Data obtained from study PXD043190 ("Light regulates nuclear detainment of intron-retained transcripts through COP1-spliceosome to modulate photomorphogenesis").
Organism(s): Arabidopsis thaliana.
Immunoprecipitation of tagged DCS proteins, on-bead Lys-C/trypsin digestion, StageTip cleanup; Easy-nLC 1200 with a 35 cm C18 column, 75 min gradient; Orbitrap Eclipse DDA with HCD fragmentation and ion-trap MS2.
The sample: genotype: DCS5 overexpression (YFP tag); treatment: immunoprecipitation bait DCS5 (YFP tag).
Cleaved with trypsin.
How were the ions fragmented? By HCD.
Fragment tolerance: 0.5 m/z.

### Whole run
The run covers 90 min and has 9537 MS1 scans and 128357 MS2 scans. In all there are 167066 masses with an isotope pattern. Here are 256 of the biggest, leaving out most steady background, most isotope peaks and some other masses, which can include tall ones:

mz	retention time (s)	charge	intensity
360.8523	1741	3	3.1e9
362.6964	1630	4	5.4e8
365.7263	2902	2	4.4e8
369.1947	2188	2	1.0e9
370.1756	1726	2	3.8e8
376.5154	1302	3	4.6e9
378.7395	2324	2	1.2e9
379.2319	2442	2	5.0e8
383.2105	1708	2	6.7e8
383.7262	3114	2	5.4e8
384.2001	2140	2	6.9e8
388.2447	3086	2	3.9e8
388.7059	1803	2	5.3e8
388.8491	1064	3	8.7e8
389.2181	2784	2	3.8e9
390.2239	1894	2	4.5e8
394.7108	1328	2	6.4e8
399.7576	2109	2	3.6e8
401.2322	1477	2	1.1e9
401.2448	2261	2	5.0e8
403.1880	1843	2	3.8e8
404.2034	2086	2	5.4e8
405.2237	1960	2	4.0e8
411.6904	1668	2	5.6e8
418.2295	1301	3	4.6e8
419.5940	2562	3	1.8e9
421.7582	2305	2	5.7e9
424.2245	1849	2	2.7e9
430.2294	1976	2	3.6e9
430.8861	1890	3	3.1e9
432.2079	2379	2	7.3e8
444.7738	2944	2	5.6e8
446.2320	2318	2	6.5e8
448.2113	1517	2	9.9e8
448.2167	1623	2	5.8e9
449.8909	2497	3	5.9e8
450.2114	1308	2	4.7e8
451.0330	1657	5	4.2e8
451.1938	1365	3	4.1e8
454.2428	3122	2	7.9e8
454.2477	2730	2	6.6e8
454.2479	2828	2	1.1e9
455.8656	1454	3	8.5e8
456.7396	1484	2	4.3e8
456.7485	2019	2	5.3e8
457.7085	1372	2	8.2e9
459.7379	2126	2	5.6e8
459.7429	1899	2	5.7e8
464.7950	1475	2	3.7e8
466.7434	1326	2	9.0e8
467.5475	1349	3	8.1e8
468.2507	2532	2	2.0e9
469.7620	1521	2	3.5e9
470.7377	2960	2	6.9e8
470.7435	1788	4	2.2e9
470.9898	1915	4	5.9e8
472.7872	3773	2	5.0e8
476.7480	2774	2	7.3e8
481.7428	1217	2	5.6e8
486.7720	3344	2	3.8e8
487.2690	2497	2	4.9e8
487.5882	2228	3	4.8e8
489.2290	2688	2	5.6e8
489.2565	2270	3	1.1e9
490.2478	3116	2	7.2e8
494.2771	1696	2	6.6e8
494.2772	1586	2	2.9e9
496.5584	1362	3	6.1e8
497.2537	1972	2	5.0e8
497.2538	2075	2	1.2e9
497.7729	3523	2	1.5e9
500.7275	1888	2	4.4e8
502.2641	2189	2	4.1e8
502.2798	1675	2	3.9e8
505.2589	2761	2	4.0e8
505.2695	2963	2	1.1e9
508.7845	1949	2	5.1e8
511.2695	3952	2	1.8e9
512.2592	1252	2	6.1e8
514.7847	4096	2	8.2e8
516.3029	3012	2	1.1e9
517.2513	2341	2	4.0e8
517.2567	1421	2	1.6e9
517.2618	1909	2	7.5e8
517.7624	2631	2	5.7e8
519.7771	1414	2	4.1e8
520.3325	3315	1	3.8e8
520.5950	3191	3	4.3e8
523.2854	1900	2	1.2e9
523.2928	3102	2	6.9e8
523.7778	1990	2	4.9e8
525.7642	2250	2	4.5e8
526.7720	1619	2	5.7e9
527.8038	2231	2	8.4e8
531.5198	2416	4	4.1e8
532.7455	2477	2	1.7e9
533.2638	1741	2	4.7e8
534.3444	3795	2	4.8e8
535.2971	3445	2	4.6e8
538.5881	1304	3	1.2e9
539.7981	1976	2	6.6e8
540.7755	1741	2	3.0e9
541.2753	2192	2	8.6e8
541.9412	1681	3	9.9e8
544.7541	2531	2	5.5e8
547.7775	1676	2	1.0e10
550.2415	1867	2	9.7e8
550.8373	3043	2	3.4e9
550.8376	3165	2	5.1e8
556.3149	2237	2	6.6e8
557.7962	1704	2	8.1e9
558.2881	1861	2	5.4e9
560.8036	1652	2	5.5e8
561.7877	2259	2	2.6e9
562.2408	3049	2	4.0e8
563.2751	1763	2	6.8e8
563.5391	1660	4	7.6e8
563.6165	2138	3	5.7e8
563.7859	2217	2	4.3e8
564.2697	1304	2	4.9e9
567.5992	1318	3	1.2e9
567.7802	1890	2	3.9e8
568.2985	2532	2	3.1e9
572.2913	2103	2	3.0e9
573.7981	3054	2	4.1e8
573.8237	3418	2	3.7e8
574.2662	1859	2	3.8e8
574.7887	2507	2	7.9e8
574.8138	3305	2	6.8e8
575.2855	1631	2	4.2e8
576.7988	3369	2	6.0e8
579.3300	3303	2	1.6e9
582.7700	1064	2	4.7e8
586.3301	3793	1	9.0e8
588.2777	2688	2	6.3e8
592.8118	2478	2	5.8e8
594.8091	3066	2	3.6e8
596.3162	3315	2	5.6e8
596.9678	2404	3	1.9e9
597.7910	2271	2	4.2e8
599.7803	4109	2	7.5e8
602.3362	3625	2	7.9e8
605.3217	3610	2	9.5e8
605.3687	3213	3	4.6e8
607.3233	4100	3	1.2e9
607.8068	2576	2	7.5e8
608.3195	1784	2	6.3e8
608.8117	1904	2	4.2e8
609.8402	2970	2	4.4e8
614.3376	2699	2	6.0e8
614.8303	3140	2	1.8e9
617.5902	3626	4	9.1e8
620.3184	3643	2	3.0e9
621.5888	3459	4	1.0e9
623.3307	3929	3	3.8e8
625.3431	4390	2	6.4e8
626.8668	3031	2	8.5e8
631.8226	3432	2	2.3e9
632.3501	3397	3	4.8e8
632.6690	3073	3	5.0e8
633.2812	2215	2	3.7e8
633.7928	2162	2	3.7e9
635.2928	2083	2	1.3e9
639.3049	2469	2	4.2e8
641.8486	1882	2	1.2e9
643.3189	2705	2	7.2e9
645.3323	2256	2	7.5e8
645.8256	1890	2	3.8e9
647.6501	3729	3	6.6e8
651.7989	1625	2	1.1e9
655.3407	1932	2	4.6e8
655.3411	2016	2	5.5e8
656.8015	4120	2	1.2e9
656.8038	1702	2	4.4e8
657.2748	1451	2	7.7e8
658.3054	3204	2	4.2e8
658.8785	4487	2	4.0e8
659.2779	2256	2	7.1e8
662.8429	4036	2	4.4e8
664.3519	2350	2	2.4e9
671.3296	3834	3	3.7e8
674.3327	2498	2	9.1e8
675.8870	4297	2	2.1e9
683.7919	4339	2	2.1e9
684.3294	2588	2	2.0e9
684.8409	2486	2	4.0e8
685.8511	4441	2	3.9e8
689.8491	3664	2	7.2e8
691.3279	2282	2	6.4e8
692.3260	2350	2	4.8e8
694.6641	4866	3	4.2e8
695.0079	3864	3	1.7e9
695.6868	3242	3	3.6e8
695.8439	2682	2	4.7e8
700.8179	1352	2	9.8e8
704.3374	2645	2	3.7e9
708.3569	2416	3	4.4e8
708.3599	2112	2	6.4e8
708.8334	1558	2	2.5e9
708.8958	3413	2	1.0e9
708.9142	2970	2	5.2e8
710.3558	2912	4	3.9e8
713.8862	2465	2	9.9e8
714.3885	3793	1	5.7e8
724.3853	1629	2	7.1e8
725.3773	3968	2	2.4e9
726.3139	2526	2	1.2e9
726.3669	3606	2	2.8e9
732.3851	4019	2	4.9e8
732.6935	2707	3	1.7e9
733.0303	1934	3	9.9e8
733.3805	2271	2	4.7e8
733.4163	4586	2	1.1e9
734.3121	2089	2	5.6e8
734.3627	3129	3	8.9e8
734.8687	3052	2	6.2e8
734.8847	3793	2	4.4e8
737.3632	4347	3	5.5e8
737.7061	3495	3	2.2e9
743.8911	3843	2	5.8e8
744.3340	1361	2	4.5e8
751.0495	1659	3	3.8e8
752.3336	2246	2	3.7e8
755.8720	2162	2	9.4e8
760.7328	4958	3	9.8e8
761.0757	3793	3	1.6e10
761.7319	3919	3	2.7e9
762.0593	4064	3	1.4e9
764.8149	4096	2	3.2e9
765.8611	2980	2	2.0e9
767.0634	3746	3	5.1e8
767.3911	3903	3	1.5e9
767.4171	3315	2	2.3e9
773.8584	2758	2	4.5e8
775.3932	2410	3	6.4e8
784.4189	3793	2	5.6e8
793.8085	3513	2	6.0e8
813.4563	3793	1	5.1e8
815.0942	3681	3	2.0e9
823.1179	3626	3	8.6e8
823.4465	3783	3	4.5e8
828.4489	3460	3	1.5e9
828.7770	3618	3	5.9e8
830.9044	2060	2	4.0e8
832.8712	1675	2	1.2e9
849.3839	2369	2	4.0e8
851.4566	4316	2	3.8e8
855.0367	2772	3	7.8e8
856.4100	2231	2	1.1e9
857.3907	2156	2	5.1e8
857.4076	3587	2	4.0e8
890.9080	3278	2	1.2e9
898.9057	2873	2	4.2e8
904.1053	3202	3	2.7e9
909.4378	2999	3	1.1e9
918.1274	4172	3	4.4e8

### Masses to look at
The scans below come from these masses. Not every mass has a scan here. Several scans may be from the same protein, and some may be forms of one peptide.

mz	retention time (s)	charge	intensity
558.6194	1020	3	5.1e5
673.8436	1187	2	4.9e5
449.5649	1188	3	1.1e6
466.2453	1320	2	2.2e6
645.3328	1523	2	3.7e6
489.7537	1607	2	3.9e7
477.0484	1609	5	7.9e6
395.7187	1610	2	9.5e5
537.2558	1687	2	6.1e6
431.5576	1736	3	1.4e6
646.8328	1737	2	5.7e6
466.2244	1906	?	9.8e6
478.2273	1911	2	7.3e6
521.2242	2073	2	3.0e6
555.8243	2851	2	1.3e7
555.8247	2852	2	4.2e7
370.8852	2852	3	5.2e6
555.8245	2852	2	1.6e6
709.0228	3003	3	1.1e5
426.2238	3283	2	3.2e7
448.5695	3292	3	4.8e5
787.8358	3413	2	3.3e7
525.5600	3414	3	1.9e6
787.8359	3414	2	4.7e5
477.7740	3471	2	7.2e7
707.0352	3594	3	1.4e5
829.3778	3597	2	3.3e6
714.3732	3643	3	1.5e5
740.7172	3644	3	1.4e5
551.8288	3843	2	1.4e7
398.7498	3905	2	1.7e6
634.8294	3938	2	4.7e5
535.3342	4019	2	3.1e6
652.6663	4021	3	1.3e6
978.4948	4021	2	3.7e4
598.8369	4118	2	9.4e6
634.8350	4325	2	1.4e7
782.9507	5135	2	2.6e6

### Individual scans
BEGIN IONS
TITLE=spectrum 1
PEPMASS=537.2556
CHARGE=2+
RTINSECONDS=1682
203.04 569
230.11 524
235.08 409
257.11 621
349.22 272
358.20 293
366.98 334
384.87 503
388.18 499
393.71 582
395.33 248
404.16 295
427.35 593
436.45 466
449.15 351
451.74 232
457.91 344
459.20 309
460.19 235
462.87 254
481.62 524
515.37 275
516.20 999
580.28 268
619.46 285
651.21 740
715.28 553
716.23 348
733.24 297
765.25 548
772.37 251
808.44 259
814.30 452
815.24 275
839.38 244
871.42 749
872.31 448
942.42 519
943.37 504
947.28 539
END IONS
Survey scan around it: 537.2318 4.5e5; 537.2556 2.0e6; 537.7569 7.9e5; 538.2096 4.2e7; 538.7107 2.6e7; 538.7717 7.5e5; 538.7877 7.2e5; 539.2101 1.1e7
Suggested sequence: SM[+15.9949]TQHNVGAL (prob. 0.95)
Protein: chorismate mutase (AT9943_LOCUS18837, A0A7G2FDR8)
Labelled peaks: 203.04: y2 | 235.08: b2 | 358.20: b6^2 | 715.28: b6 | 814.30: b7 | 815.24: b7 iso1 | 839.38: y8 | 871.42: b8 | 872.31: b8 iso1 | 942.42: b9

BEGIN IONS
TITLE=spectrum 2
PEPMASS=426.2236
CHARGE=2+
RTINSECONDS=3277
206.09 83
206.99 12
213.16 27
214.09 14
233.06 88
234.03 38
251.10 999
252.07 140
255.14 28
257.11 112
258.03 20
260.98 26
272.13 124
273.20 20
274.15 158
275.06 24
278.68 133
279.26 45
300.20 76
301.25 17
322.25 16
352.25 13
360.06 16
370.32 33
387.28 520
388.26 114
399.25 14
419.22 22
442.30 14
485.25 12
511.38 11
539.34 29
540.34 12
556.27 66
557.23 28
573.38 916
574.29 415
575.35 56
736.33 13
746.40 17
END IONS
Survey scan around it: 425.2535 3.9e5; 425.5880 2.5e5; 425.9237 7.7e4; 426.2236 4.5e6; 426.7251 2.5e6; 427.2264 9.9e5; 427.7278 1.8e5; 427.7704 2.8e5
Suggested sequence: no peptide assigned

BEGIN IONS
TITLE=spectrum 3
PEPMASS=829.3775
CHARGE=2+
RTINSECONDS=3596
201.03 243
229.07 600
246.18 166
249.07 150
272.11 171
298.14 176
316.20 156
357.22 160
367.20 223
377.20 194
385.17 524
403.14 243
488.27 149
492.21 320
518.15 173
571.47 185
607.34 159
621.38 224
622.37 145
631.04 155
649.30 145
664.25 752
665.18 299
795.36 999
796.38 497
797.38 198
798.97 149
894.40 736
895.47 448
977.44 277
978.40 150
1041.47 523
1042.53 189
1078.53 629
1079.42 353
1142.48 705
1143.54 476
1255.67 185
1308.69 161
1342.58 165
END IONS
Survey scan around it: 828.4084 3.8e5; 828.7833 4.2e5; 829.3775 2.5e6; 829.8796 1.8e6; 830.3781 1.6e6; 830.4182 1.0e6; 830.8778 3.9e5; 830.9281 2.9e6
Suggested sequence: IDSSLTM[+15.9949]VMGDDMVK (prob. 0.99)
Protein: Glyceraldehyde-3-phosphate dehydrogenase GAPA1, chloroplastic (GAPA1, P25856) (or a close relative)
Labelled peaks: 201.03: a2 | 229.07: b2 | 246.18: y2 | 298.14: b3-H2O | 316.20: b3 | 377.20: y3 | 385.17: b4-H2O | 403.14: b4 | 488.27: a5 | 492.21: y4 | 607.34: y5 | 664.25: y6 | 665.18: y6 iso1 | 795.36: y7 | 796.38: y7 iso1 | 894.40: y8 | 895.47: y8 iso1 | 1041.47: y9 | 1042.53: y9 iso1 | 1142.48: y10 | 1143.54: y10 iso1 | 1255.67: y11 | 1342.58: y12

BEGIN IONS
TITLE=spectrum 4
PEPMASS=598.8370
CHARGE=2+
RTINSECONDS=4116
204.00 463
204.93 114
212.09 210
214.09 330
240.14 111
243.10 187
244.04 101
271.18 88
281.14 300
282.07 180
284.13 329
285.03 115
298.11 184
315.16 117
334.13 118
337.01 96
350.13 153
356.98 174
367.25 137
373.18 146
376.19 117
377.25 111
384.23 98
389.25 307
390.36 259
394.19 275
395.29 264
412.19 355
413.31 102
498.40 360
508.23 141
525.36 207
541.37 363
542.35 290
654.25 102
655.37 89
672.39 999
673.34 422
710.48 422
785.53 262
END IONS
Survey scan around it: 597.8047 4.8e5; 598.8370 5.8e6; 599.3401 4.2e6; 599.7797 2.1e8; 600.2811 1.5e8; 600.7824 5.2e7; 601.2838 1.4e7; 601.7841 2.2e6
Suggested sequence: NPSLLPWKEL (prob. 0.99)
Protein: Glyceraldehyde-3-phosphate dehydrogenase GAPA1, chloroplastic (GAPA1, P25856)
Labelled peaks: 212.09: b2 | 243.10: y2-H2O | 271.18: a3 | 281.14: b3-H2O | 384.23: a4 | 389.25: y3 | 394.19: b4-H2O | 412.19: b4 | 413.31: b4 iso1 | 508.23: b5-NH3 | 525.36: b5 | 672.39: y5 | 673.34: y5 iso1 | 785.53: y6

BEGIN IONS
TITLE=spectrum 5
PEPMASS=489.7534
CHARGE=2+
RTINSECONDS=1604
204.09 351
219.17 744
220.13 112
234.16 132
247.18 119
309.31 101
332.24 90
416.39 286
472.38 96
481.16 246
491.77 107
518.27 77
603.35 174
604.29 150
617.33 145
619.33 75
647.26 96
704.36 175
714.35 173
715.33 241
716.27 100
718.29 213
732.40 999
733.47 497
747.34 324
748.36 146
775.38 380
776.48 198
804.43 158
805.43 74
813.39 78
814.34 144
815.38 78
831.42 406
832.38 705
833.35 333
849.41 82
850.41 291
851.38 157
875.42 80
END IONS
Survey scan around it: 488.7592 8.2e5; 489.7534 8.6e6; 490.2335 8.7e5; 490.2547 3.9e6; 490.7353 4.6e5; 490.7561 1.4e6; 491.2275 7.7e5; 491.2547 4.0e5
Suggested sequence: FVDREGAGK (prob. 0.99)
Protein: Glyceraldehyde-3-phosphate dehydrogenase GAPA1, chloroplastic (GAPA1, P25856)
Labelled peaks: 204.09: y2 | 219.17: a2 | 247.18: b2 | 309.31: y6^2 | 332.24: y4 | 416.39: y8^2 | 518.27: b4 | 617.33: y6 | 619.33: a5 | 647.26: b5 | 704.36: b6 | 714.35: y7-H2O | 715.33: y7-NH3 | 716.27: y7-NH3 iso1 | 732.40: y7 | 733.47: y7 iso1 | 775.38: b7 | 776.48: b7 iso1 | 804.43: a8 | 813.39: y8-H2O | 814.34: b8-H2O | 831.42: y8 | 832.38: b8 | 833.35: b8 iso1

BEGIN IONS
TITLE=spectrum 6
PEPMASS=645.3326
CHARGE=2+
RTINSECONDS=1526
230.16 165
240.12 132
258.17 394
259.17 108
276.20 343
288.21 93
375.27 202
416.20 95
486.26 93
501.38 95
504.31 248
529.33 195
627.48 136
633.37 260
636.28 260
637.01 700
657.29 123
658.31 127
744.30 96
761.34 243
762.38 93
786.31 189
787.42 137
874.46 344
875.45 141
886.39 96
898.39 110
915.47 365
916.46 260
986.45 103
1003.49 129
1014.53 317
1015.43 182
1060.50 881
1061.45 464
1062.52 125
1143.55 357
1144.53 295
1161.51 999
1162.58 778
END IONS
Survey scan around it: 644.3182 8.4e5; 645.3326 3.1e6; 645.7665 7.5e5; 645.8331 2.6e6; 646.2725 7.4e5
Suggested sequence: KTGELQEEVEK (prob. 0.99)
Protein: Monothiol glutaredoxin-S14, chloroplastic (GRXS14, Q84Y95)
Labelled peaks: 230.16: b2 | 258.17: y2-H2O | 276.20: y2 | 375.27: y3 | 416.20: b4 | 486.26: y4-H2O | 504.31: y4 | 529.33: b5 | 633.37: y5 | 636.28: precursor-H2O^2 | 657.29: b6 | 744.30: y6-NH3 | 761.34: y6 | 762.38: y6 iso1 | 786.31: b7 | 874.46: y7 | 875.45: y7 iso1 | 898.39: b8-NH3 | 915.47: b8 | 916.46: b8 iso1 | 986.45: y8-NH3 | 1003.49: y8 | 1014.53: b9 | 1015.43: b9 iso1 | 1060.50: y9 | 1061.45: y9 iso1 | 1143.55: b10 | 1161.51: y10 | 1162.58: y10 iso1

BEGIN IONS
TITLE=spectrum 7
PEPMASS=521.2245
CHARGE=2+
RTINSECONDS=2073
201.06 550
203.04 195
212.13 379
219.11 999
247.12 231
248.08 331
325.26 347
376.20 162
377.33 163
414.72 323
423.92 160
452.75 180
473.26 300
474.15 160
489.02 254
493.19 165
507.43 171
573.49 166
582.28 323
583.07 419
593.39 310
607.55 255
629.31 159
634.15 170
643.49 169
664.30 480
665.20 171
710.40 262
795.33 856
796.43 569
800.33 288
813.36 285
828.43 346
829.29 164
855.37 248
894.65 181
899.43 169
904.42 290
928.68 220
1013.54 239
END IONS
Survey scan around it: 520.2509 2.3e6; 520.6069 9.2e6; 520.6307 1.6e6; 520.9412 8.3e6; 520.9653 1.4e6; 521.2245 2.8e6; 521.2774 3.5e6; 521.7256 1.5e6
Compared with scan 3, this peptide measures about 616.31 Da lighter. Recurring here: scan 3's y3, y6 and y7.
Suggested sequence: M[+15.9949]VMGDDMVK (prob. 0.99)
Protein: Glyceraldehyde-3-phosphate dehydrogenase GAPA1, chloroplastic (GAPA1, P25856) (or a close relative)
Labelled peaks: 219.11: a2 | 247.12: b2 | 377.33: y3 | 664.30: y6 | 795.33: y7 | 796.43: y7 iso1

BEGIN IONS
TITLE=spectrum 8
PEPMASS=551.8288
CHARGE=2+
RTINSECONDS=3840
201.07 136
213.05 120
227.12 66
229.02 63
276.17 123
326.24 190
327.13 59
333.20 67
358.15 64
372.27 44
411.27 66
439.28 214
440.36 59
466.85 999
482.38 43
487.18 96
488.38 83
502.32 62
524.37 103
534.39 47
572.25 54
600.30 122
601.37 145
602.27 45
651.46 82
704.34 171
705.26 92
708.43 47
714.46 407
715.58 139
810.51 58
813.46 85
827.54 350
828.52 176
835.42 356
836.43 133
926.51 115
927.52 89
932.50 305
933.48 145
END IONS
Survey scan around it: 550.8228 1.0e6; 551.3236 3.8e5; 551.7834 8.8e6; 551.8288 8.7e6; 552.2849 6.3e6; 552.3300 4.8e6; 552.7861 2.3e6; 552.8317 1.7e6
Suggested sequence: FKPDIILVSA (prob. 0.99)
Protein: Histone deacetylase 14, chloroplastic (HDA14, Q941D6)
Labelled peaks: 276.17: y3 or b2 | 372.27: y4-NH3 | 502.32: y5 | 601.37: b5 | 602.27: b5 iso1 | 714.46: b6 | 715.58: b6 iso1 | 810.51: b7-NH3 | 827.54: y8 | 828.52: y8 iso1 | 926.51: b8

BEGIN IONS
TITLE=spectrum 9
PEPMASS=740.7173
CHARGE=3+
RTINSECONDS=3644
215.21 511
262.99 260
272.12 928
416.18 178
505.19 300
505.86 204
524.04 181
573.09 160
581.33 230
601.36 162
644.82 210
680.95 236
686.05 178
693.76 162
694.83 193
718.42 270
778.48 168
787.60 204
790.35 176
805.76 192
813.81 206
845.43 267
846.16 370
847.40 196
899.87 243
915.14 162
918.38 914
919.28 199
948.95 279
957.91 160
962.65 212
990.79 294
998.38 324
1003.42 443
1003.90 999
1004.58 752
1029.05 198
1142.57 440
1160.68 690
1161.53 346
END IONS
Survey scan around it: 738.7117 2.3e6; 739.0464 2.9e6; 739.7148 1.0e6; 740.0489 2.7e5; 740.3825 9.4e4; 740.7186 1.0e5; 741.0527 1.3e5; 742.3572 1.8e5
Suggested sequence: TLGIFDADVKPSGETAISVDGK (prob. 0.99)
Protein: Glyceraldehyde-3-phosphate dehydrogenase GAPA1, chloroplastic (GAPA1, P25856)
Labelled peaks: 215.21: b2 | 272.12: b3 | 505.19: y5 | 601.36: y6-NH3 | 694.83: y14^2 | 718.42: b7 | 778.48: y16-H2O^2 | 787.60: y16^2 | 790.35: y8 | 918.38: y18^2 | 1003.90: y20^2 | 1160.68: y12 | 1161.53: y12 iso1

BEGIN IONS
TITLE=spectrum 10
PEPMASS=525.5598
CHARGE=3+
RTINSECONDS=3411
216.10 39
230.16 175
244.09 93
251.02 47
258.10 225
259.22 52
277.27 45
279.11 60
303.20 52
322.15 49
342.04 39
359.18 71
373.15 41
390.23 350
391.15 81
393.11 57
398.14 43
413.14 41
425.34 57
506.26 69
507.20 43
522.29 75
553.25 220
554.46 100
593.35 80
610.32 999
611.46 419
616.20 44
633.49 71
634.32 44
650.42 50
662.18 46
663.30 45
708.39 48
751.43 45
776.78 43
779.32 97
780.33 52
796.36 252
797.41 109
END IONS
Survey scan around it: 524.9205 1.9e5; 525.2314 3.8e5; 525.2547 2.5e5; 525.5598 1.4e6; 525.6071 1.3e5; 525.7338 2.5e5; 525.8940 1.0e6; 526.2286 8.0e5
Suggested sequence: AWYDNEWGYSQR (prob. 0.99)
Protein: Glyceraldehyde-3-phosphate dehydrogenase GAPA1, chloroplastic (GAPA1, P25856) (or a close relative)
Labelled peaks: 230.16: a2 | 258.10: b2 | 303.20: y2 | 373.15: y3-NH3 | 390.23: y3 | 391.15: y3 iso1 | 393.11: a3 | 553.25: y4 | 593.35: b9^2 | 610.32: y5 | 611.46: y5 iso1 | 779.32: b6 | 780.33: b6 iso1 | 796.36: y6 | 797.41: y6 iso1

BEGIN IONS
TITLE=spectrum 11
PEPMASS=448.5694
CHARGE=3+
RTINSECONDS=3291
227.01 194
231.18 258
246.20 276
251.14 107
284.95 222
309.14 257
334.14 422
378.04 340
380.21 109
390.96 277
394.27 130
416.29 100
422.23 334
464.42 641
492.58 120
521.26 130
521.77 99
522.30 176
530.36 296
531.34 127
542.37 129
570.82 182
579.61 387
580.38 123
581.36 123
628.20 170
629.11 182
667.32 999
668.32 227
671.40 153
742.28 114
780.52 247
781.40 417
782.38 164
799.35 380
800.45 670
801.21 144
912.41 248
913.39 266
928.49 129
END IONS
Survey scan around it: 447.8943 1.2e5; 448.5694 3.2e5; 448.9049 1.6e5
Suggested sequence: SVDDFLHNGIVK (prob. 0.99)
Protein: Homoserine dehydrogenase (At5g21060, F4K6Y9)
Labelled peaks: 246.20: y2 | 334.14: y6^2 | 390.96: y7^2 | 416.29: y4 | 464.42: y8^2 | 521.77: y9^2 | 530.36: y5 | 531.34: y5 iso1 | 579.61: y10^2 | 629.11: y11^2 | 667.32: y6 | 668.32: y6 iso1 | 780.52: y7 | 928.49: b8

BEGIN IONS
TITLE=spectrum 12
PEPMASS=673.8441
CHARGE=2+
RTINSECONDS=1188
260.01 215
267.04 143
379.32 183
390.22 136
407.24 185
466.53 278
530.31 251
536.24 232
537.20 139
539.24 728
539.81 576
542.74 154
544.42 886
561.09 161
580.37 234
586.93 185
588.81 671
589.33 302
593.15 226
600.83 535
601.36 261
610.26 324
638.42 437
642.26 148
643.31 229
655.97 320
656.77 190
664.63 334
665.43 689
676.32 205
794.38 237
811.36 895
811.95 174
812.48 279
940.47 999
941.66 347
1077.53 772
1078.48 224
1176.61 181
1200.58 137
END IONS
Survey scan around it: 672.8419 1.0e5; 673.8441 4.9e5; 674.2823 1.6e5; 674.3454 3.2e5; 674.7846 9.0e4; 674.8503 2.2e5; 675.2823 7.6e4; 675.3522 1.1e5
Suggested sequence: AVVHEHREELQ (prob. 0.99)
Protein: chorismate mutase (AT9943_LOCUS18837, A0A7G2FDR8)
Labelled peaks: 260.01: y2 | 379.32: a4 | 407.24: b4 | 530.31: y8-H2O^2 | 536.24: b5 | 539.24: y8^2 | 544.42: b9^2 | 588.81: y9^2 | 600.83: b10^2 | 638.42: y10^2 | 664.63: precursor-H2O^2 | 794.38: y6-NH3 | 811.36: y6 | 940.47: y7 | 941.66: y7 iso1 | 1077.53: y8 | 1078.48: y8 iso1 | 1176.61: y9 | 1200.58: b10

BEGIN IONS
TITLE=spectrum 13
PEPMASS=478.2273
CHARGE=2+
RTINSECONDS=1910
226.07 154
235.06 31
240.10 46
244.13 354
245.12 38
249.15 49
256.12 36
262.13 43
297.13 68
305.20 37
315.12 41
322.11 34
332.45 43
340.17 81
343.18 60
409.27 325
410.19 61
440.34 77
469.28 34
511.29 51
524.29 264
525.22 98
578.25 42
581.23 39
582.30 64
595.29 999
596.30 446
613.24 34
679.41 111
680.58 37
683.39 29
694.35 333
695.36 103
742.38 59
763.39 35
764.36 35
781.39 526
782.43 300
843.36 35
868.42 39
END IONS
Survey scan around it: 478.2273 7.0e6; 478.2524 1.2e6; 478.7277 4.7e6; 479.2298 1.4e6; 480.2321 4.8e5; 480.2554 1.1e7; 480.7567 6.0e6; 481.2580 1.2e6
Suggested sequence: SSSVADSFR (prob. 0.99)
Protein: Histone deacetylase 14, chloroplastic (HDA14, Q941D6)
Labelled peaks: 244.13: b3-H2O | 262.13: b3 | 305.20: y2-NH3 | 322.11: y2 | 343.18: b4-H2O | 409.27: y3 | 410.19: y3 iso1 | 469.28: precursor-H2O^2 | 524.29: y4 | 525.22: y4 iso1 | 578.25: y5-NH3 | 595.29: y5 | 596.30: y5 iso1 | 694.35: y6 | 695.36: y6 iso1 | 781.39: y7 | 782.43: y7 iso1 | 868.42: y8

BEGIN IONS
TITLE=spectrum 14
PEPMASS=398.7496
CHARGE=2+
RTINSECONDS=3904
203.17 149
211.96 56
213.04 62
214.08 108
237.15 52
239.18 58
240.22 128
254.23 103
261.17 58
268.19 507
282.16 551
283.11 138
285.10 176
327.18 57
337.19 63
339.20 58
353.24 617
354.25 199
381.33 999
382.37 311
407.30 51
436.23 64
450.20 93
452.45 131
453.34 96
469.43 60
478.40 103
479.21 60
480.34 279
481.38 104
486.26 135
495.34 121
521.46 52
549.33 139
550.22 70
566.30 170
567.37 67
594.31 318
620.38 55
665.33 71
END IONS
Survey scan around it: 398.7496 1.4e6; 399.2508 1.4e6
Suggested sequence: VPAIVNAL (prob. 0.95)
Protein: Histone deacetylase 14, chloroplastic (HDA14, Q941D6)
Labelled peaks: 203.17: y2 | 240.22: a3 | 268.19: b3 | 381.33: b4 | 382.37: b4 iso1 | 480.34: b5 | 481.38: b5 iso1 | 594.31: b6 | 665.33: b7

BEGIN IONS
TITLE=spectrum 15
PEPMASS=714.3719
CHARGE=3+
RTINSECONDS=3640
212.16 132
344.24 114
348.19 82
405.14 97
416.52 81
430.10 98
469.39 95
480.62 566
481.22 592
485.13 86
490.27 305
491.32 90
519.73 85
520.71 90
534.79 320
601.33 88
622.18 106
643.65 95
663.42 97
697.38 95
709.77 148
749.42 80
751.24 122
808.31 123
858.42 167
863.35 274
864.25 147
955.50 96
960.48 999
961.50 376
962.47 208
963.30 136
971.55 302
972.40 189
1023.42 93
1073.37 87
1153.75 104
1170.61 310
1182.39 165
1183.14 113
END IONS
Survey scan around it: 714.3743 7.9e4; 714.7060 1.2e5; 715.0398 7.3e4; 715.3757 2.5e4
Suggested sequence: GKGEGTTLNLPLPGGSGDIAMR (prob. 0.90)
Protein: Histone deacetylase 14, chloroplastic (HDA14, Q941D6)
Labelled peaks: 344.24: a4 | 481.22: y10^2 | 490.27: y4 | 491.32: y4 iso1 | 534.79: b11^2 | 697.38: b15^2 | 749.42: y7 | 858.42: b9 | 863.35: y9 | 864.25: y9 iso1 | 960.48: y10 | 961.50: y10 iso1 | 971.55: b10 | 972.40: b10 iso1 | 1170.61: y12

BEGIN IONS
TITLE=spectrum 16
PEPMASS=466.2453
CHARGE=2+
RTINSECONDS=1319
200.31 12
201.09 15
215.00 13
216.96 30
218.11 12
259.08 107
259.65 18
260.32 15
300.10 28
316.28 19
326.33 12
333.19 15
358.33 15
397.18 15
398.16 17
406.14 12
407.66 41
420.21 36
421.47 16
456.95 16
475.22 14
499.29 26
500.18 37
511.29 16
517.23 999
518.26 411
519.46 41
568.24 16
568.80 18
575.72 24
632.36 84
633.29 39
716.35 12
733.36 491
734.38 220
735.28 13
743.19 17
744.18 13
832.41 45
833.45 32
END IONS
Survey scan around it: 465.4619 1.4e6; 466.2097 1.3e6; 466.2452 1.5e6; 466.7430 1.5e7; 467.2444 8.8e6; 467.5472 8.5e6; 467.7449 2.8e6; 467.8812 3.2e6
Suggested sequence: VVTDPSTGR (prob. 0.99)
Protein: Polyadenylate-binding protein RBP47B' (RBP47B', Q8VXZ9)
Labelled peaks: 259.08: y5^2 | 300.10: b3 | 407.66: y8-H2O^2 | 420.21: y4 | 499.29: y5-H2O | 500.18: y5-NH3 | 517.23: y5 | 518.26: y5 iso1 | 632.36: y6 | 633.29: y6 iso1 | 733.36: y7 | 734.38: y7 iso1 | 832.41: y8

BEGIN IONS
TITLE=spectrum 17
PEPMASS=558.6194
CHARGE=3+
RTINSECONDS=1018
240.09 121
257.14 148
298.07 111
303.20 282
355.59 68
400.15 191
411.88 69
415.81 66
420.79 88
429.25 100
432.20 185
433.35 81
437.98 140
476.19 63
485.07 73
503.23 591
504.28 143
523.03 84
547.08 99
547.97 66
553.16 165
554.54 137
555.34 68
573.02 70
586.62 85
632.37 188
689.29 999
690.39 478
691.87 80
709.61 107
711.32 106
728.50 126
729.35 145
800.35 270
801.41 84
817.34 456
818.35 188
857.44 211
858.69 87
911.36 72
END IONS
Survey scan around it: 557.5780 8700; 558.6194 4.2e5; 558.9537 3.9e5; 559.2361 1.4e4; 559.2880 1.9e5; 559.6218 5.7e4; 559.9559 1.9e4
Suggested sequence: KKPLSSSEQGEAEQR (prob. 0.99)
Protein: Uncharacterized protein At5g06430 (At5g06430, Q67XM4)
Labelled peaks: 240.09: b2-NH3 | 257.14: b2 | 303.20: y2 | 400.15: y7-H2O^2 | 429.25: b8^2 | 432.20: y3 | 503.23: y4 | 504.28: y4 iso1 | 586.62: b11^2 | 632.37: y5 | 689.29: y6 | 690.39: y6 iso1 | 709.61: y13^2 | 728.50: b7 | 800.35: y7-NH3 | 801.41: y7-NH3 iso1 | 817.34: y7 | 818.35: y7 iso1 | 857.44: b8

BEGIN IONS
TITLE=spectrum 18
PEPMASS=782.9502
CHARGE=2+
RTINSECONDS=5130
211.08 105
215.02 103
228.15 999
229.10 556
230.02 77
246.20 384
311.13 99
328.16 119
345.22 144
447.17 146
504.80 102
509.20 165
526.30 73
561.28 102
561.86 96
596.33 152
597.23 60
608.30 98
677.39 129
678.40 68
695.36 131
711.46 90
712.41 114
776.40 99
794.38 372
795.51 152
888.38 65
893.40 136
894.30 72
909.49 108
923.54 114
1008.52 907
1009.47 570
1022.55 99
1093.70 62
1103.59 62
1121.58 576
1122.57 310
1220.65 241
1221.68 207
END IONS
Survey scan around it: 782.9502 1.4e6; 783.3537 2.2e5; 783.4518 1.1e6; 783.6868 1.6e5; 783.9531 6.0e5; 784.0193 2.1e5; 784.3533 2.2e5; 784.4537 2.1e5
Suggested sequence: VPTPNVSVVDLVVQV (prob. 0.99)
Protein: Glyceraldehyde-3-phosphate dehydrogenase GAPA1, chloroplastic (GAPA1, P25856) (or a close relative)
Labelled peaks: 228.15: y2-H2O | 246.20: y2 | 328.16: y3-NH3 | 345.22: y3 | 509.20: b5 | 608.30: b6 | 677.39: b7-H2O | 695.36: b7 | 776.40: b8-H2O | 794.38: b8 | 795.51: b8 iso1 | 893.40: b9 | 894.30: b9 iso1 | 1008.52: b10 | 1009.47: b10 iso1 | 1093.70: a11 | 1103.59: b11-H2O | 1121.58: b11 | 1122.57: b11 iso1 | 1220.65: b12 | 1221.68: b12 iso1

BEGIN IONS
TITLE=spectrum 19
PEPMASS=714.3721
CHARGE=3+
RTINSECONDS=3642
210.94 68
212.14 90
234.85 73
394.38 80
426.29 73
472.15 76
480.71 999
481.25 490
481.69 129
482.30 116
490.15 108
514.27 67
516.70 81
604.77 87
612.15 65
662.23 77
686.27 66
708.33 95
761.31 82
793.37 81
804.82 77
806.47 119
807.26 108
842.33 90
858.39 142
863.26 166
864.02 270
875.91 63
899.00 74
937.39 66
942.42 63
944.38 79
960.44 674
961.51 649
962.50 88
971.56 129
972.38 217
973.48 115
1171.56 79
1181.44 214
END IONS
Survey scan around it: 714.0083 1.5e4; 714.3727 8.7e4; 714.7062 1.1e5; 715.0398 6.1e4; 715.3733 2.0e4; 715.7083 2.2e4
The same precursor as scan 15 and at about the same time. The peaks in common include that scan's b9, b10, y4, y9 and y10.
Suggested sequence: GKGEGTTLNLPLPGGSGDIAMR (prob. 0.90)
Protein: Histone deacetylase 14, chloroplastic (HDA14, Q941D6)
Labelled peaks: 472.15: y4-H2O | 480.71: y10^2 | 490.15: y4 | 662.23: y6 | 708.33: precursor-H2O^3 | 806.47: y8 or y16^2 | 858.39: b9 | 863.26: y9 | 942.42: y10-H2O | 960.44: y10 | 971.56: b10 | 1181.44: b12

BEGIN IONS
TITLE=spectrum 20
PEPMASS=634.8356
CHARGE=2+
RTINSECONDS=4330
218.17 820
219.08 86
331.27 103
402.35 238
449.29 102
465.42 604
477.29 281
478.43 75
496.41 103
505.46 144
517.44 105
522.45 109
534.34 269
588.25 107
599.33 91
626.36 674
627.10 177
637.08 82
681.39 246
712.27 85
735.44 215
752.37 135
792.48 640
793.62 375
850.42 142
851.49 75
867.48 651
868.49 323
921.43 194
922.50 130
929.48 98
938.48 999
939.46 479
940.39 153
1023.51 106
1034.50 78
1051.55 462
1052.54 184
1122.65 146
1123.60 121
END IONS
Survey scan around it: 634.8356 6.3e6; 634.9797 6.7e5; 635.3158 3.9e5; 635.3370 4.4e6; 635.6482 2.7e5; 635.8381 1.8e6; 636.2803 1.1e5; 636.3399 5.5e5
Suggested sequence: AEGIYAWFLAK (prob. 0.99)
Protein: 3-beta hydroxysteroid dehydrogenase/isomerase domain-containing protein (AXX17_At2g30100, A0A178VWL8)
Labelled peaks: 218.17: y2 | 331.27: y3 | 534.34: b5 | 599.33: y10^2 | 735.44: y6 | 938.48: b8 | 939.46: b8 iso1 | 1023.51: a9 | 1034.50: b9-NH3 | 1051.55: b9 | 1052.54: b9 iso1 | 1122.65: b10 | 1123.60: b10 iso1

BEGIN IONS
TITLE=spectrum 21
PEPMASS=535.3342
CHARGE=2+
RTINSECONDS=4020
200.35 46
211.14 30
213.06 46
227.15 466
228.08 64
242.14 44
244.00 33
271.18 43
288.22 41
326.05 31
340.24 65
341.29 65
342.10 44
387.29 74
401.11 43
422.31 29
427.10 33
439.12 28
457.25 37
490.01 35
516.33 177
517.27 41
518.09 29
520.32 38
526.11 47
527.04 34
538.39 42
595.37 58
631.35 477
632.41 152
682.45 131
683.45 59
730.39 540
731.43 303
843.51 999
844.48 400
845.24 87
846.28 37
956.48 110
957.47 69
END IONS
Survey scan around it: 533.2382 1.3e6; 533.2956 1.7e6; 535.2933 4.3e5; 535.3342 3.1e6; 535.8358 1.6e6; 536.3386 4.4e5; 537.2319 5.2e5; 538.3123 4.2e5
Suggested sequence: ILIVRYHR (prob. 0.90)
Protein: DNAJ heat shock N-terminal domain-containing protein (At1g18700, A0A1P8AM23)
Labelled peaks: 227.15: b2 | 340.24: b3 | 457.25: y3-H2O | 595.37: b5 | 631.35: y4 | 632.41: y4 iso1 | 730.39: y5 | 731.43: y5 iso1 | 843.51: y6 | 844.48: y6 iso1 | 956.48: y7 | 957.47: y7 iso1

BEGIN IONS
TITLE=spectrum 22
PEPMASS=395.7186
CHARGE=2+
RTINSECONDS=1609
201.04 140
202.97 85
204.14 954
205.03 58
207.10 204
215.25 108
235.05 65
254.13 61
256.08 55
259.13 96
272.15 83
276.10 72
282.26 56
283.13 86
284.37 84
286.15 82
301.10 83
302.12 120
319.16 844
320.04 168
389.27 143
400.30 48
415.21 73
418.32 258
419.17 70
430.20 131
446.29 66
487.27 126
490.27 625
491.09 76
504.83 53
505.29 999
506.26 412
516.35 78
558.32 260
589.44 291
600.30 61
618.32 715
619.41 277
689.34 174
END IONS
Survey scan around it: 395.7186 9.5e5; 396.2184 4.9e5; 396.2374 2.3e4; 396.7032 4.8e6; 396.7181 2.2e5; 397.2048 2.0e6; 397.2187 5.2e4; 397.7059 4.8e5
Suggested sequence: TAISVDGK (prob. 0.99)
Protein: Glyceraldehyde-3-phosphate dehydrogenase GAPA1, chloroplastic (GAPA1, P25856)
Labelled peaks: 204.14: y2 | 286.15: b3 | 302.12: y3-NH3 | 319.16: y3 | 400.30: y4-H2O | 418.32: y4 | 419.17: y4 iso1 | 487.27: y5-H2O | 505.29: y5 | 506.26: y5 iso1 | 600.30: y6-H2O | 618.32: y6 | 619.41: y6 iso1 | 689.34: y7

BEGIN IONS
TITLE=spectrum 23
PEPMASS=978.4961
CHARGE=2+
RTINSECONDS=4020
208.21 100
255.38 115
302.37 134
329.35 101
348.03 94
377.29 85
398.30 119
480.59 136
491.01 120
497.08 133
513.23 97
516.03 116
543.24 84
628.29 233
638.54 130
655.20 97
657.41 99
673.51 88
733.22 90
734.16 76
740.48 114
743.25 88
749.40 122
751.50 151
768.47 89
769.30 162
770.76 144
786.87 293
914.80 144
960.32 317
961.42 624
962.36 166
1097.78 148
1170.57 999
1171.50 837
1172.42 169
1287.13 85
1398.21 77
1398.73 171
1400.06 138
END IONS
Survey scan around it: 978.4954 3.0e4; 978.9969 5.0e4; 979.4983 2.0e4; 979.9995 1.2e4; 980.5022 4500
Compared with scan 15, the neutral mass is about 185.12 Da lighter. Shared peaks include that scan's y7, y10 and y12. Shifted by that mass: that scan's b9 to 673.51 (b7 here).
Suggested sequence: GEGTTLNLPLPGGSGDIAMR (prob. 0.90)
Protein: Histone deacetylase 14, chloroplastic (HDA14, Q941D6)
Labelled peaks: 377.29: y3 | 655.20: b7-H2O | 673.51: b7 | 749.40: y7 | 768.47: b8-H2O | 769.30: b8-NH3 | 960.32: y10 | 1170.57: y12 | 1171.50: y12 iso1

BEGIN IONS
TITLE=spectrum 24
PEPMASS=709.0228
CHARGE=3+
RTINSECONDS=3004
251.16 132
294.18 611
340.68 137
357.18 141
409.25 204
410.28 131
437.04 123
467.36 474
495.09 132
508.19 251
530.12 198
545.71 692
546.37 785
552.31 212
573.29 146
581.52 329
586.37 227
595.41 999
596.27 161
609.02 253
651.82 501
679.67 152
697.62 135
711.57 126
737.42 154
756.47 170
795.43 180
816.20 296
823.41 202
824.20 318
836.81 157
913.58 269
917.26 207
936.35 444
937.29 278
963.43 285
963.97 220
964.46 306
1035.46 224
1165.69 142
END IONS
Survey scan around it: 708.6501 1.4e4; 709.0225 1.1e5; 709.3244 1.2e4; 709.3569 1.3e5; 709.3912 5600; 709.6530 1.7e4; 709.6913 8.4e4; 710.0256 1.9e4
Suggested sequence: AQTGHEISHEVLISDVDFK (prob. 0.99)
Protein: EH domain-containing protein 1 (EHD1, Q94CF0)
Labelled peaks: 294.18: y2 | 409.25: y3 | 495.09: b5 | 508.19: y4 | 545.71: b10^2 | 586.37: b11-H2O^2 | 595.41: b11^2 | 609.02: y16^3 | 651.82: b12^2 or y11^2 | 737.42: b7 | 816.20: y14^2 | 823.41: y7 | 824.20: b8 | 936.35: y8 | 937.29: y8 iso1 | 963.43: y17^2 | 1035.46: y9

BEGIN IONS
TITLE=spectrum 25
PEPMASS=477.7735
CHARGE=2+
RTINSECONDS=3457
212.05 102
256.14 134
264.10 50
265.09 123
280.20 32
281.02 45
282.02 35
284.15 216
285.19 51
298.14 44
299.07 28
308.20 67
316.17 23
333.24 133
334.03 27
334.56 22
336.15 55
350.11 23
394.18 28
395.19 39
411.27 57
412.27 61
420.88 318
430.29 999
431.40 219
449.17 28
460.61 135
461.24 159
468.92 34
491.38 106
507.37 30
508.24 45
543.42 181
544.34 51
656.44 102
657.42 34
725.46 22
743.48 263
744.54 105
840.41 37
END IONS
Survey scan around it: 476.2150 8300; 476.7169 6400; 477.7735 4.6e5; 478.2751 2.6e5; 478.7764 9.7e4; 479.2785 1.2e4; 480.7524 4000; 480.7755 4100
Against scan 4, the neutral mass is about 242.13 Da lighter. Recurring here: that scan's b2. Shifted by that mass: that scan's y5 to 430.29 (y3 here), y6 to 543.42 (y4 here).
Suggested sequence: NPSLLPWK (prob. 0.99)
Protein: Glyceraldehyde-3-phosphate dehydrogenase GAPA1, chloroplastic (GAPA1, P25856)
Labelled peaks: 212.05: b2 | 316.17: y2-NH3 | 333.24: y2 | 394.18: b4-H2O | 395.19: b4-NH3 | 420.88: y7^2 | 430.29: y3 | 431.40: y3 iso1 | 468.92: precursor-H2O^2 | 507.37: b5-H2O | 508.24: b5-NH3 | 543.42: y4 | 544.34: y4 iso1 | 656.44: y5 | 657.42: y5 iso1 | 725.46: y6-H2O | 743.48: y6 | 744.54: y6 iso1

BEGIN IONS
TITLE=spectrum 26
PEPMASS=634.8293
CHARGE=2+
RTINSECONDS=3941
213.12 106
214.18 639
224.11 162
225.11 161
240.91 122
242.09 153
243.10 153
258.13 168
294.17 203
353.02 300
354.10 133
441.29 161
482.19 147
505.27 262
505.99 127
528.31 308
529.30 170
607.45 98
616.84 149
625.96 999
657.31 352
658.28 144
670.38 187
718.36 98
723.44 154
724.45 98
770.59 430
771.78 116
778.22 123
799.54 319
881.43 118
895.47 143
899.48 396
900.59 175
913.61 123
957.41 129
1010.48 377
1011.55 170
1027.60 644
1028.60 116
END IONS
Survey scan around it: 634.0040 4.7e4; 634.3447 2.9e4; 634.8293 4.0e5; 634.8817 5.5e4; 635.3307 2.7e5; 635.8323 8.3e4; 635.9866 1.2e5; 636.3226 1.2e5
Suggested sequence: QIQELESFFK (prob. 0.99)
Protein: Homeobox-leucine zipper protein MERISTEM L1 (ATML1, Q8RWU4) (or a close relative)
Labelled peaks: 214.18: a2 | 224.11: b2-H2O | 242.09: b2 | 294.17: y2 | 441.29: y3 | 482.19: b4-NH3 | 528.31: y4 | 625.96: precursor-H2O^2 | 657.31: y5 | 658.28: y5 iso1 | 723.44: b6-H2O | 770.59: y6 | 771.78: y6 iso1 | 881.43: y7-H2O | 899.48: y7 | 900.59: y7 iso1 | 957.41: b8-H2O | 1010.48: y8-NH3 | 1011.55: y8-NH3 iso1 | 1027.60: y8 | 1028.60: y8 iso1

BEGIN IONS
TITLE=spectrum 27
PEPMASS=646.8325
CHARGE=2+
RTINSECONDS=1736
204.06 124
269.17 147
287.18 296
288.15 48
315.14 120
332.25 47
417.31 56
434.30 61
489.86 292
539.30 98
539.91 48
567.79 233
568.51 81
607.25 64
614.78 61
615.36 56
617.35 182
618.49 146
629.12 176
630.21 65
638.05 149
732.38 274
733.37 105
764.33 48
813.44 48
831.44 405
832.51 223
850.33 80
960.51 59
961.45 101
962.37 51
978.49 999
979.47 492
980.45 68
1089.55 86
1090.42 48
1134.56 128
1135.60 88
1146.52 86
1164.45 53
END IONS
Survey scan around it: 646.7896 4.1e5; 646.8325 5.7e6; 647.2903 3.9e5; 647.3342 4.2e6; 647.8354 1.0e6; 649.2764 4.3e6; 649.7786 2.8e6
Relative to scan 5, the neutral mass is about 314.16 Da heavier. Recurring here: that scan's y2, y4, y6, y7 and y8. Moved by the same mass: scan 5's b5 to 961.45 (b9 here), b7 to 1089.55 (b11 here), b8 to 1146.52 (b12 here).
Suggested sequence: GTGVFVDREGAGK (prob. 0.99)
Protein: Glyceraldehyde-3-phosphate dehydrogenase GAPA1, chloroplastic (GAPA1, P25856)
Labelled peaks: 204.06: y2 | 287.18: a4 | 315.14: b4 | 332.25: y4 | 434.30: a5 | 489.86: y9^2 | 539.30: y10^2 | 567.79: y11^2 | 617.35: y6 | 638.05: precursor-H2O^2 | 732.38: y7 | 733.37: y7 iso1 | 813.44: y8-H2O | 831.44: y8 | 960.51: y9-H2O | 961.45: b9 | 962.37: b9 iso1 | 978.49: y9 | 979.47: y9 iso1 | 1089.55: b11 | 1090.42: b11 iso1 | 1134.56: y11 | 1135.60: y11 iso1 | 1146.52: b12

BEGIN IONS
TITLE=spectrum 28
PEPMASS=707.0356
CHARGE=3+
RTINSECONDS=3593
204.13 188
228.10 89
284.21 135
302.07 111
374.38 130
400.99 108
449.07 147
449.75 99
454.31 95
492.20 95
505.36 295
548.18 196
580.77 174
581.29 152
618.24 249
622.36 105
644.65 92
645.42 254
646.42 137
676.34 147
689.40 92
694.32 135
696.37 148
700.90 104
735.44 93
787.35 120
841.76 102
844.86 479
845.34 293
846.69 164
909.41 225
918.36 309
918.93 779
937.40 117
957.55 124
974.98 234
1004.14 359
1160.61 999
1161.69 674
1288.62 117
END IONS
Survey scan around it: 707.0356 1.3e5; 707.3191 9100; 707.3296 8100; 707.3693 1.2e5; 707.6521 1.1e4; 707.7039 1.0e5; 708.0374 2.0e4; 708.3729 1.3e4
Relative to scan 9, this peptide measures about 101.05 Da lighter. Shared peaks include that scan's y5, y12 and y16^2. Moved by the same mass: scan 9's y8 to 689.40 (y7 here).
Suggested sequence: LGIFDADVKPSGETAISVDGK (prob. 0.99)
Protein: Glyceraldehyde-3-phosphate dehydrogenase GAPA1, chloroplastic (GAPA1, P25856)
Labelled peaks: 204.13: y2 | 284.21: b3 | 302.07: y3-NH3 | 505.36: y5 | 580.77: y12^2 | 618.24: y6 | 689.40: y7 | 694.32: y14^2 | 787.35: y16^2 | 844.86: y17^2 | 909.41: y18-H2O^2 | 918.93: y18^2 | 974.98: y19^2 | 1160.61: y12 | 1161.69: y12 iso1 | 1288.62: y13

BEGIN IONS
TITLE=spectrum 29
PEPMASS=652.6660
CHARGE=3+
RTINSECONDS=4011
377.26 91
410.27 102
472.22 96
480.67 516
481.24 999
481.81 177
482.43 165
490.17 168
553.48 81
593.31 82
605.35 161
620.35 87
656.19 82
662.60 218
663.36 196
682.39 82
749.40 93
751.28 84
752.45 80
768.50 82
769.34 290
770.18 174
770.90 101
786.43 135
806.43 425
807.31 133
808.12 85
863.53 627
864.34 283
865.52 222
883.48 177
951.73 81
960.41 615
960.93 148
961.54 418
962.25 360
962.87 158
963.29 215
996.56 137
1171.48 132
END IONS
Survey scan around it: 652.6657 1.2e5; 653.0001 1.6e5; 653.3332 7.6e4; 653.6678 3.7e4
Same neutral mass as scan 23, in a different charge state and at about the same time. Recurring here: scan 23's y3, y7 and y10.
Suggested sequence: GEGTTLNLPLPGGSGDIAMR (prob. 0.99)
Protein: Histone deacetylase 14, chloroplastic (HDA14, Q941D6)
Labelled peaks: 377.26: y3 | 480.67: y10^2 | 605.35: y5 | 749.40: y7 | 768.50: b8-H2O | 769.34: b8-NH3 | 770.18: b8-NH3 iso1 | 786.43: b8 | 806.43: y8 | 807.31: y8 iso1 | 863.53: y9 | 864.34: y9 iso1 | 883.48: b9 | 960.41: y10 | 996.56: b10

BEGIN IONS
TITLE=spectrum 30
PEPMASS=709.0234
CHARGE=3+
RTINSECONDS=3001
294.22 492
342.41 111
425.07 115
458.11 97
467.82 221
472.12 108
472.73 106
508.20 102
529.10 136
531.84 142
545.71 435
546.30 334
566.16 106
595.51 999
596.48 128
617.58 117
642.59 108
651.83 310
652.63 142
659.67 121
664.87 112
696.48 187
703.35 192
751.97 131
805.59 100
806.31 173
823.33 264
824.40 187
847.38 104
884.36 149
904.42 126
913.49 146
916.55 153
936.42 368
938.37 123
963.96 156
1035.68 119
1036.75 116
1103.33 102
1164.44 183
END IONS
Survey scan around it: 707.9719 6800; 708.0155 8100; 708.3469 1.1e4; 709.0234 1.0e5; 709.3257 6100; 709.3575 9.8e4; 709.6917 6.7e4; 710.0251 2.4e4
The same precursor as scan 24 and at about the same time. The peaks in common include scan 24's b10^2, b11^2, y2, y4, y7, y8 and y9.
Suggested sequence: AQTGHEISHEVLISDVDFK (prob. 0.99)
Protein: EH domain-containing protein 1 (EHD1, Q94CF0)
Labelled peaks: 294.22: y2 | 472.12: b9-H2O^2 | 508.20: y4 | 545.71: b10^2 | 595.51: b11^2 | 651.83: b12^2 or y11^2 | 703.35: precursor-H2O^3 | 806.31: b8-H2O or y7-NH3 | 823.33: y7 | 884.36: y15^2 | 916.55: b17^2 | 936.42: y8 | 963.96: y17^2 | 1035.68: y9 | 1164.44: y10

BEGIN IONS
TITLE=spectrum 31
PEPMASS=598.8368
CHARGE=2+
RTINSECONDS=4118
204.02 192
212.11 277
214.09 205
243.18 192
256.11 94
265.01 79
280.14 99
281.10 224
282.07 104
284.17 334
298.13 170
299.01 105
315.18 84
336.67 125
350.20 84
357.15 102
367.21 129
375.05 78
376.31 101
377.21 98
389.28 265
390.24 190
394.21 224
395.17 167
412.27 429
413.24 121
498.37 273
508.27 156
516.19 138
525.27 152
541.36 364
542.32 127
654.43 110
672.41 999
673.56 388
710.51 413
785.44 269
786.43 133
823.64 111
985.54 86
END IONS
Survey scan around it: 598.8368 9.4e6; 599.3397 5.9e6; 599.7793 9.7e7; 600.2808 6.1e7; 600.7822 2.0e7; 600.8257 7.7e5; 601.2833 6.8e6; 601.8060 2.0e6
Same precursor as scan 4 and at about the same time. Shared peaks include scan 4's b2, b4, b5, y3, y5 and y6.
Suggested sequence: NPSLLPWKEL (prob. 0.99)
Protein: Glyceraldehyde-3-phosphate dehydrogenase GAPA1, chloroplastic (GAPA1, P25856)
Labelled peaks: 212.11: b2 | 243.18: y2-H2O | 281.10: b3-H2O | 336.67: y5^2 | 389.28: y3 | 394.21: b4-H2O | 412.27: b4 | 413.24: b4 iso1 | 508.27: b5-NH3 | 525.27: b5 | 654.43: y5-H2O | 672.41: y5 | 673.56: y5 iso1 | 785.44: y6 | 786.43: y6 iso1 | 985.54: y8

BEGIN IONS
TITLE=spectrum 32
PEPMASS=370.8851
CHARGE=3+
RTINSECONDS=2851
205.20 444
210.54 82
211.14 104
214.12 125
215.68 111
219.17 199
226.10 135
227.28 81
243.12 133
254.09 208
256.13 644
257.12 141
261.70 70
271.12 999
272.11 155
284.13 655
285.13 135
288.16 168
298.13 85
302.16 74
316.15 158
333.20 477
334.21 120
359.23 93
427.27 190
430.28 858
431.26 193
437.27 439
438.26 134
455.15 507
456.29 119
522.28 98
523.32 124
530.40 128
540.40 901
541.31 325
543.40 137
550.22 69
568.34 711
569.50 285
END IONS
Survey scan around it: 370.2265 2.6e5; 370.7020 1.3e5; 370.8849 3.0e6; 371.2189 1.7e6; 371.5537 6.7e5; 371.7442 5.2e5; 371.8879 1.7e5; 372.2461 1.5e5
Relative to scan 25, this peptide measures about 156.10 Da heavier. Shared peaks include that scan's y2, y3 and y4.
Suggested sequence: RNPSLLPWK (prob. 0.99)
Protein: Glyceraldehyde-3-phosphate dehydrogenase GAPA1, chloroplastic (GAPA1, P25856)
Labelled peaks: 215.68: y3^2 | 243.12: a2 | 271.12: b2 | 316.15: y2-NH3 | 333.20: y2 | 430.28: y3 | 431.26: y3 iso1 | 455.15: b4 | 456.29: b4 iso1 | 543.40: y4 | 550.22: b5-H2O | 568.34: b5 | 569.50: b5 iso1

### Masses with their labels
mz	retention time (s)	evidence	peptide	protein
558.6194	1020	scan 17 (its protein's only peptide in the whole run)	KKPLSSSEQGEAEQR	Uncharacterized protein At5g06430 (Q67XM4) (rests on one peptide)
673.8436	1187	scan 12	AVVHEHREELQ	chorismate mutase (A0A7G2FDR8)
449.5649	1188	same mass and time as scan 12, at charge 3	AVVHEHREELQ	chorismate mutase (A0A7G2FDR8)
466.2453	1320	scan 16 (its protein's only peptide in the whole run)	VVTDPSTGR	RBP47B' (rests on one peptide)
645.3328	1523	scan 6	KTGELQEEVEK	GRXS14
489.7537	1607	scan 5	FVDREGAGK	GAPA1
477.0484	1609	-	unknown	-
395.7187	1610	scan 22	TAISVDGK	GAPA1
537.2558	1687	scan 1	SM[+15.9949]TQHNVGAL	chorismate mutase (A0A7G2FDR8)
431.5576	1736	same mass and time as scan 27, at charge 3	GTGVFVDREGAGK	GAPA1
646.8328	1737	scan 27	GTGVFVDREGAGK	GAPA1
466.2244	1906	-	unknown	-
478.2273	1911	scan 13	SSSVADSFR	HDA14
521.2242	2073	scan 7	M[+15.9949]VMGDDMVK	GAPA1 (or a close relative)
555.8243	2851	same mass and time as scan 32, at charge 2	RNPSLLPWK	GAPA1
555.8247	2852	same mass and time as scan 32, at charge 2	RNPSLLPWK	GAPA1
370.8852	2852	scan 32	RNPSLLPWK	GAPA1
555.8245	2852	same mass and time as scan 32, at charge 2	RNPSLLPWK	GAPA1
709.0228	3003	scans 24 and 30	AQTGHEISHEVLISDVDFK	EHD1
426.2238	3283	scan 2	unknown	-
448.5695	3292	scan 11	SVDDFLHNGIVK	Homoserine dehydrogenase (F4K6Y9)
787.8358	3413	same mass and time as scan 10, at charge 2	AWYDNEWGYSQR	GAPA1 (or a close relative)
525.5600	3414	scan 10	AWYDNEWGYSQR	GAPA1 (or a close relative)
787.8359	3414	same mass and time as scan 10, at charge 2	AWYDNEWGYSQR	GAPA1 (or a close relative)
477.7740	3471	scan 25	NPSLLPWK	GAPA1
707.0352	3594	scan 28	LGIFDADVKPSGETAISVDGK	GAPA1
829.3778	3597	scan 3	IDSSLTM[+15.9949]VMGDDMVK	GAPA1 (or a close relative)
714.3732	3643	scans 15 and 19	GKGEGTTLNLPLPGGSGDIAMR	HDA14
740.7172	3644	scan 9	TLGIFDADVKPSGETAISVDGK	GAPA1
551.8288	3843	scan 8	FKPDIILVSA	HDA14
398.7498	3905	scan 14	VPAIVNAL	HDA14
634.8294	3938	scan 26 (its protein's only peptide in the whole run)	QIQELESFFK	ATML1 (or a close relative) (rests on one peptide)
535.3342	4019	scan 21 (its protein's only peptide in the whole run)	ILIVRYHR	DNAJ heat shock N-terminal domain-containing protein (A0A1P8AM23) (rests on one peptide)
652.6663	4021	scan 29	GEGTTLNLPLPGGSGDIAMR	HDA14
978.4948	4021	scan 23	GEGTTLNLPLPGGSGDIAMR	HDA14
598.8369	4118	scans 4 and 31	NPSLLPWKEL	GAPA1
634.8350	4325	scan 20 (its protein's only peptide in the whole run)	AEGIYAWFLAK	3-beta hydroxysteroid dehydrogenase/isomerase domain-containing protein (A0A178VWL8) (rests on one peptide)
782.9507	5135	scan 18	VPTPNVSVVDLVVQV	GAPA1 (or a close relative)

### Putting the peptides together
- Scans 1 and 12: 2 peptides of chorismate mutase (AT9943_LOCUS18837, A0A7G2FDR8). These scans cover residues 367-376 and 466-476 of its 1133 residues.
- Scans 3, 4, 5, 7, 9, 10, 18, 22, 25, 27, 28, 31 and 32: 12 peptides of Glyceraldehyde-3-phosphate dehydrogenase GAPA1, chloroplastic (GAPA1, P25856). These scans cover residues 111-132, 140-150, 158-170, 295-309, 355-369 and 372-383 of its 396 residues. 4 of the peptides could also come from a close relative.
- Scans 8, 13, 14, 15, 19, 23 and 29: 5 peptides of Histone deacetylase 14, chloroplastic (HDA14, Q941D6). These scans cover residues 87-94, 279-300, 314-323 and 376-384 of its 423 residues.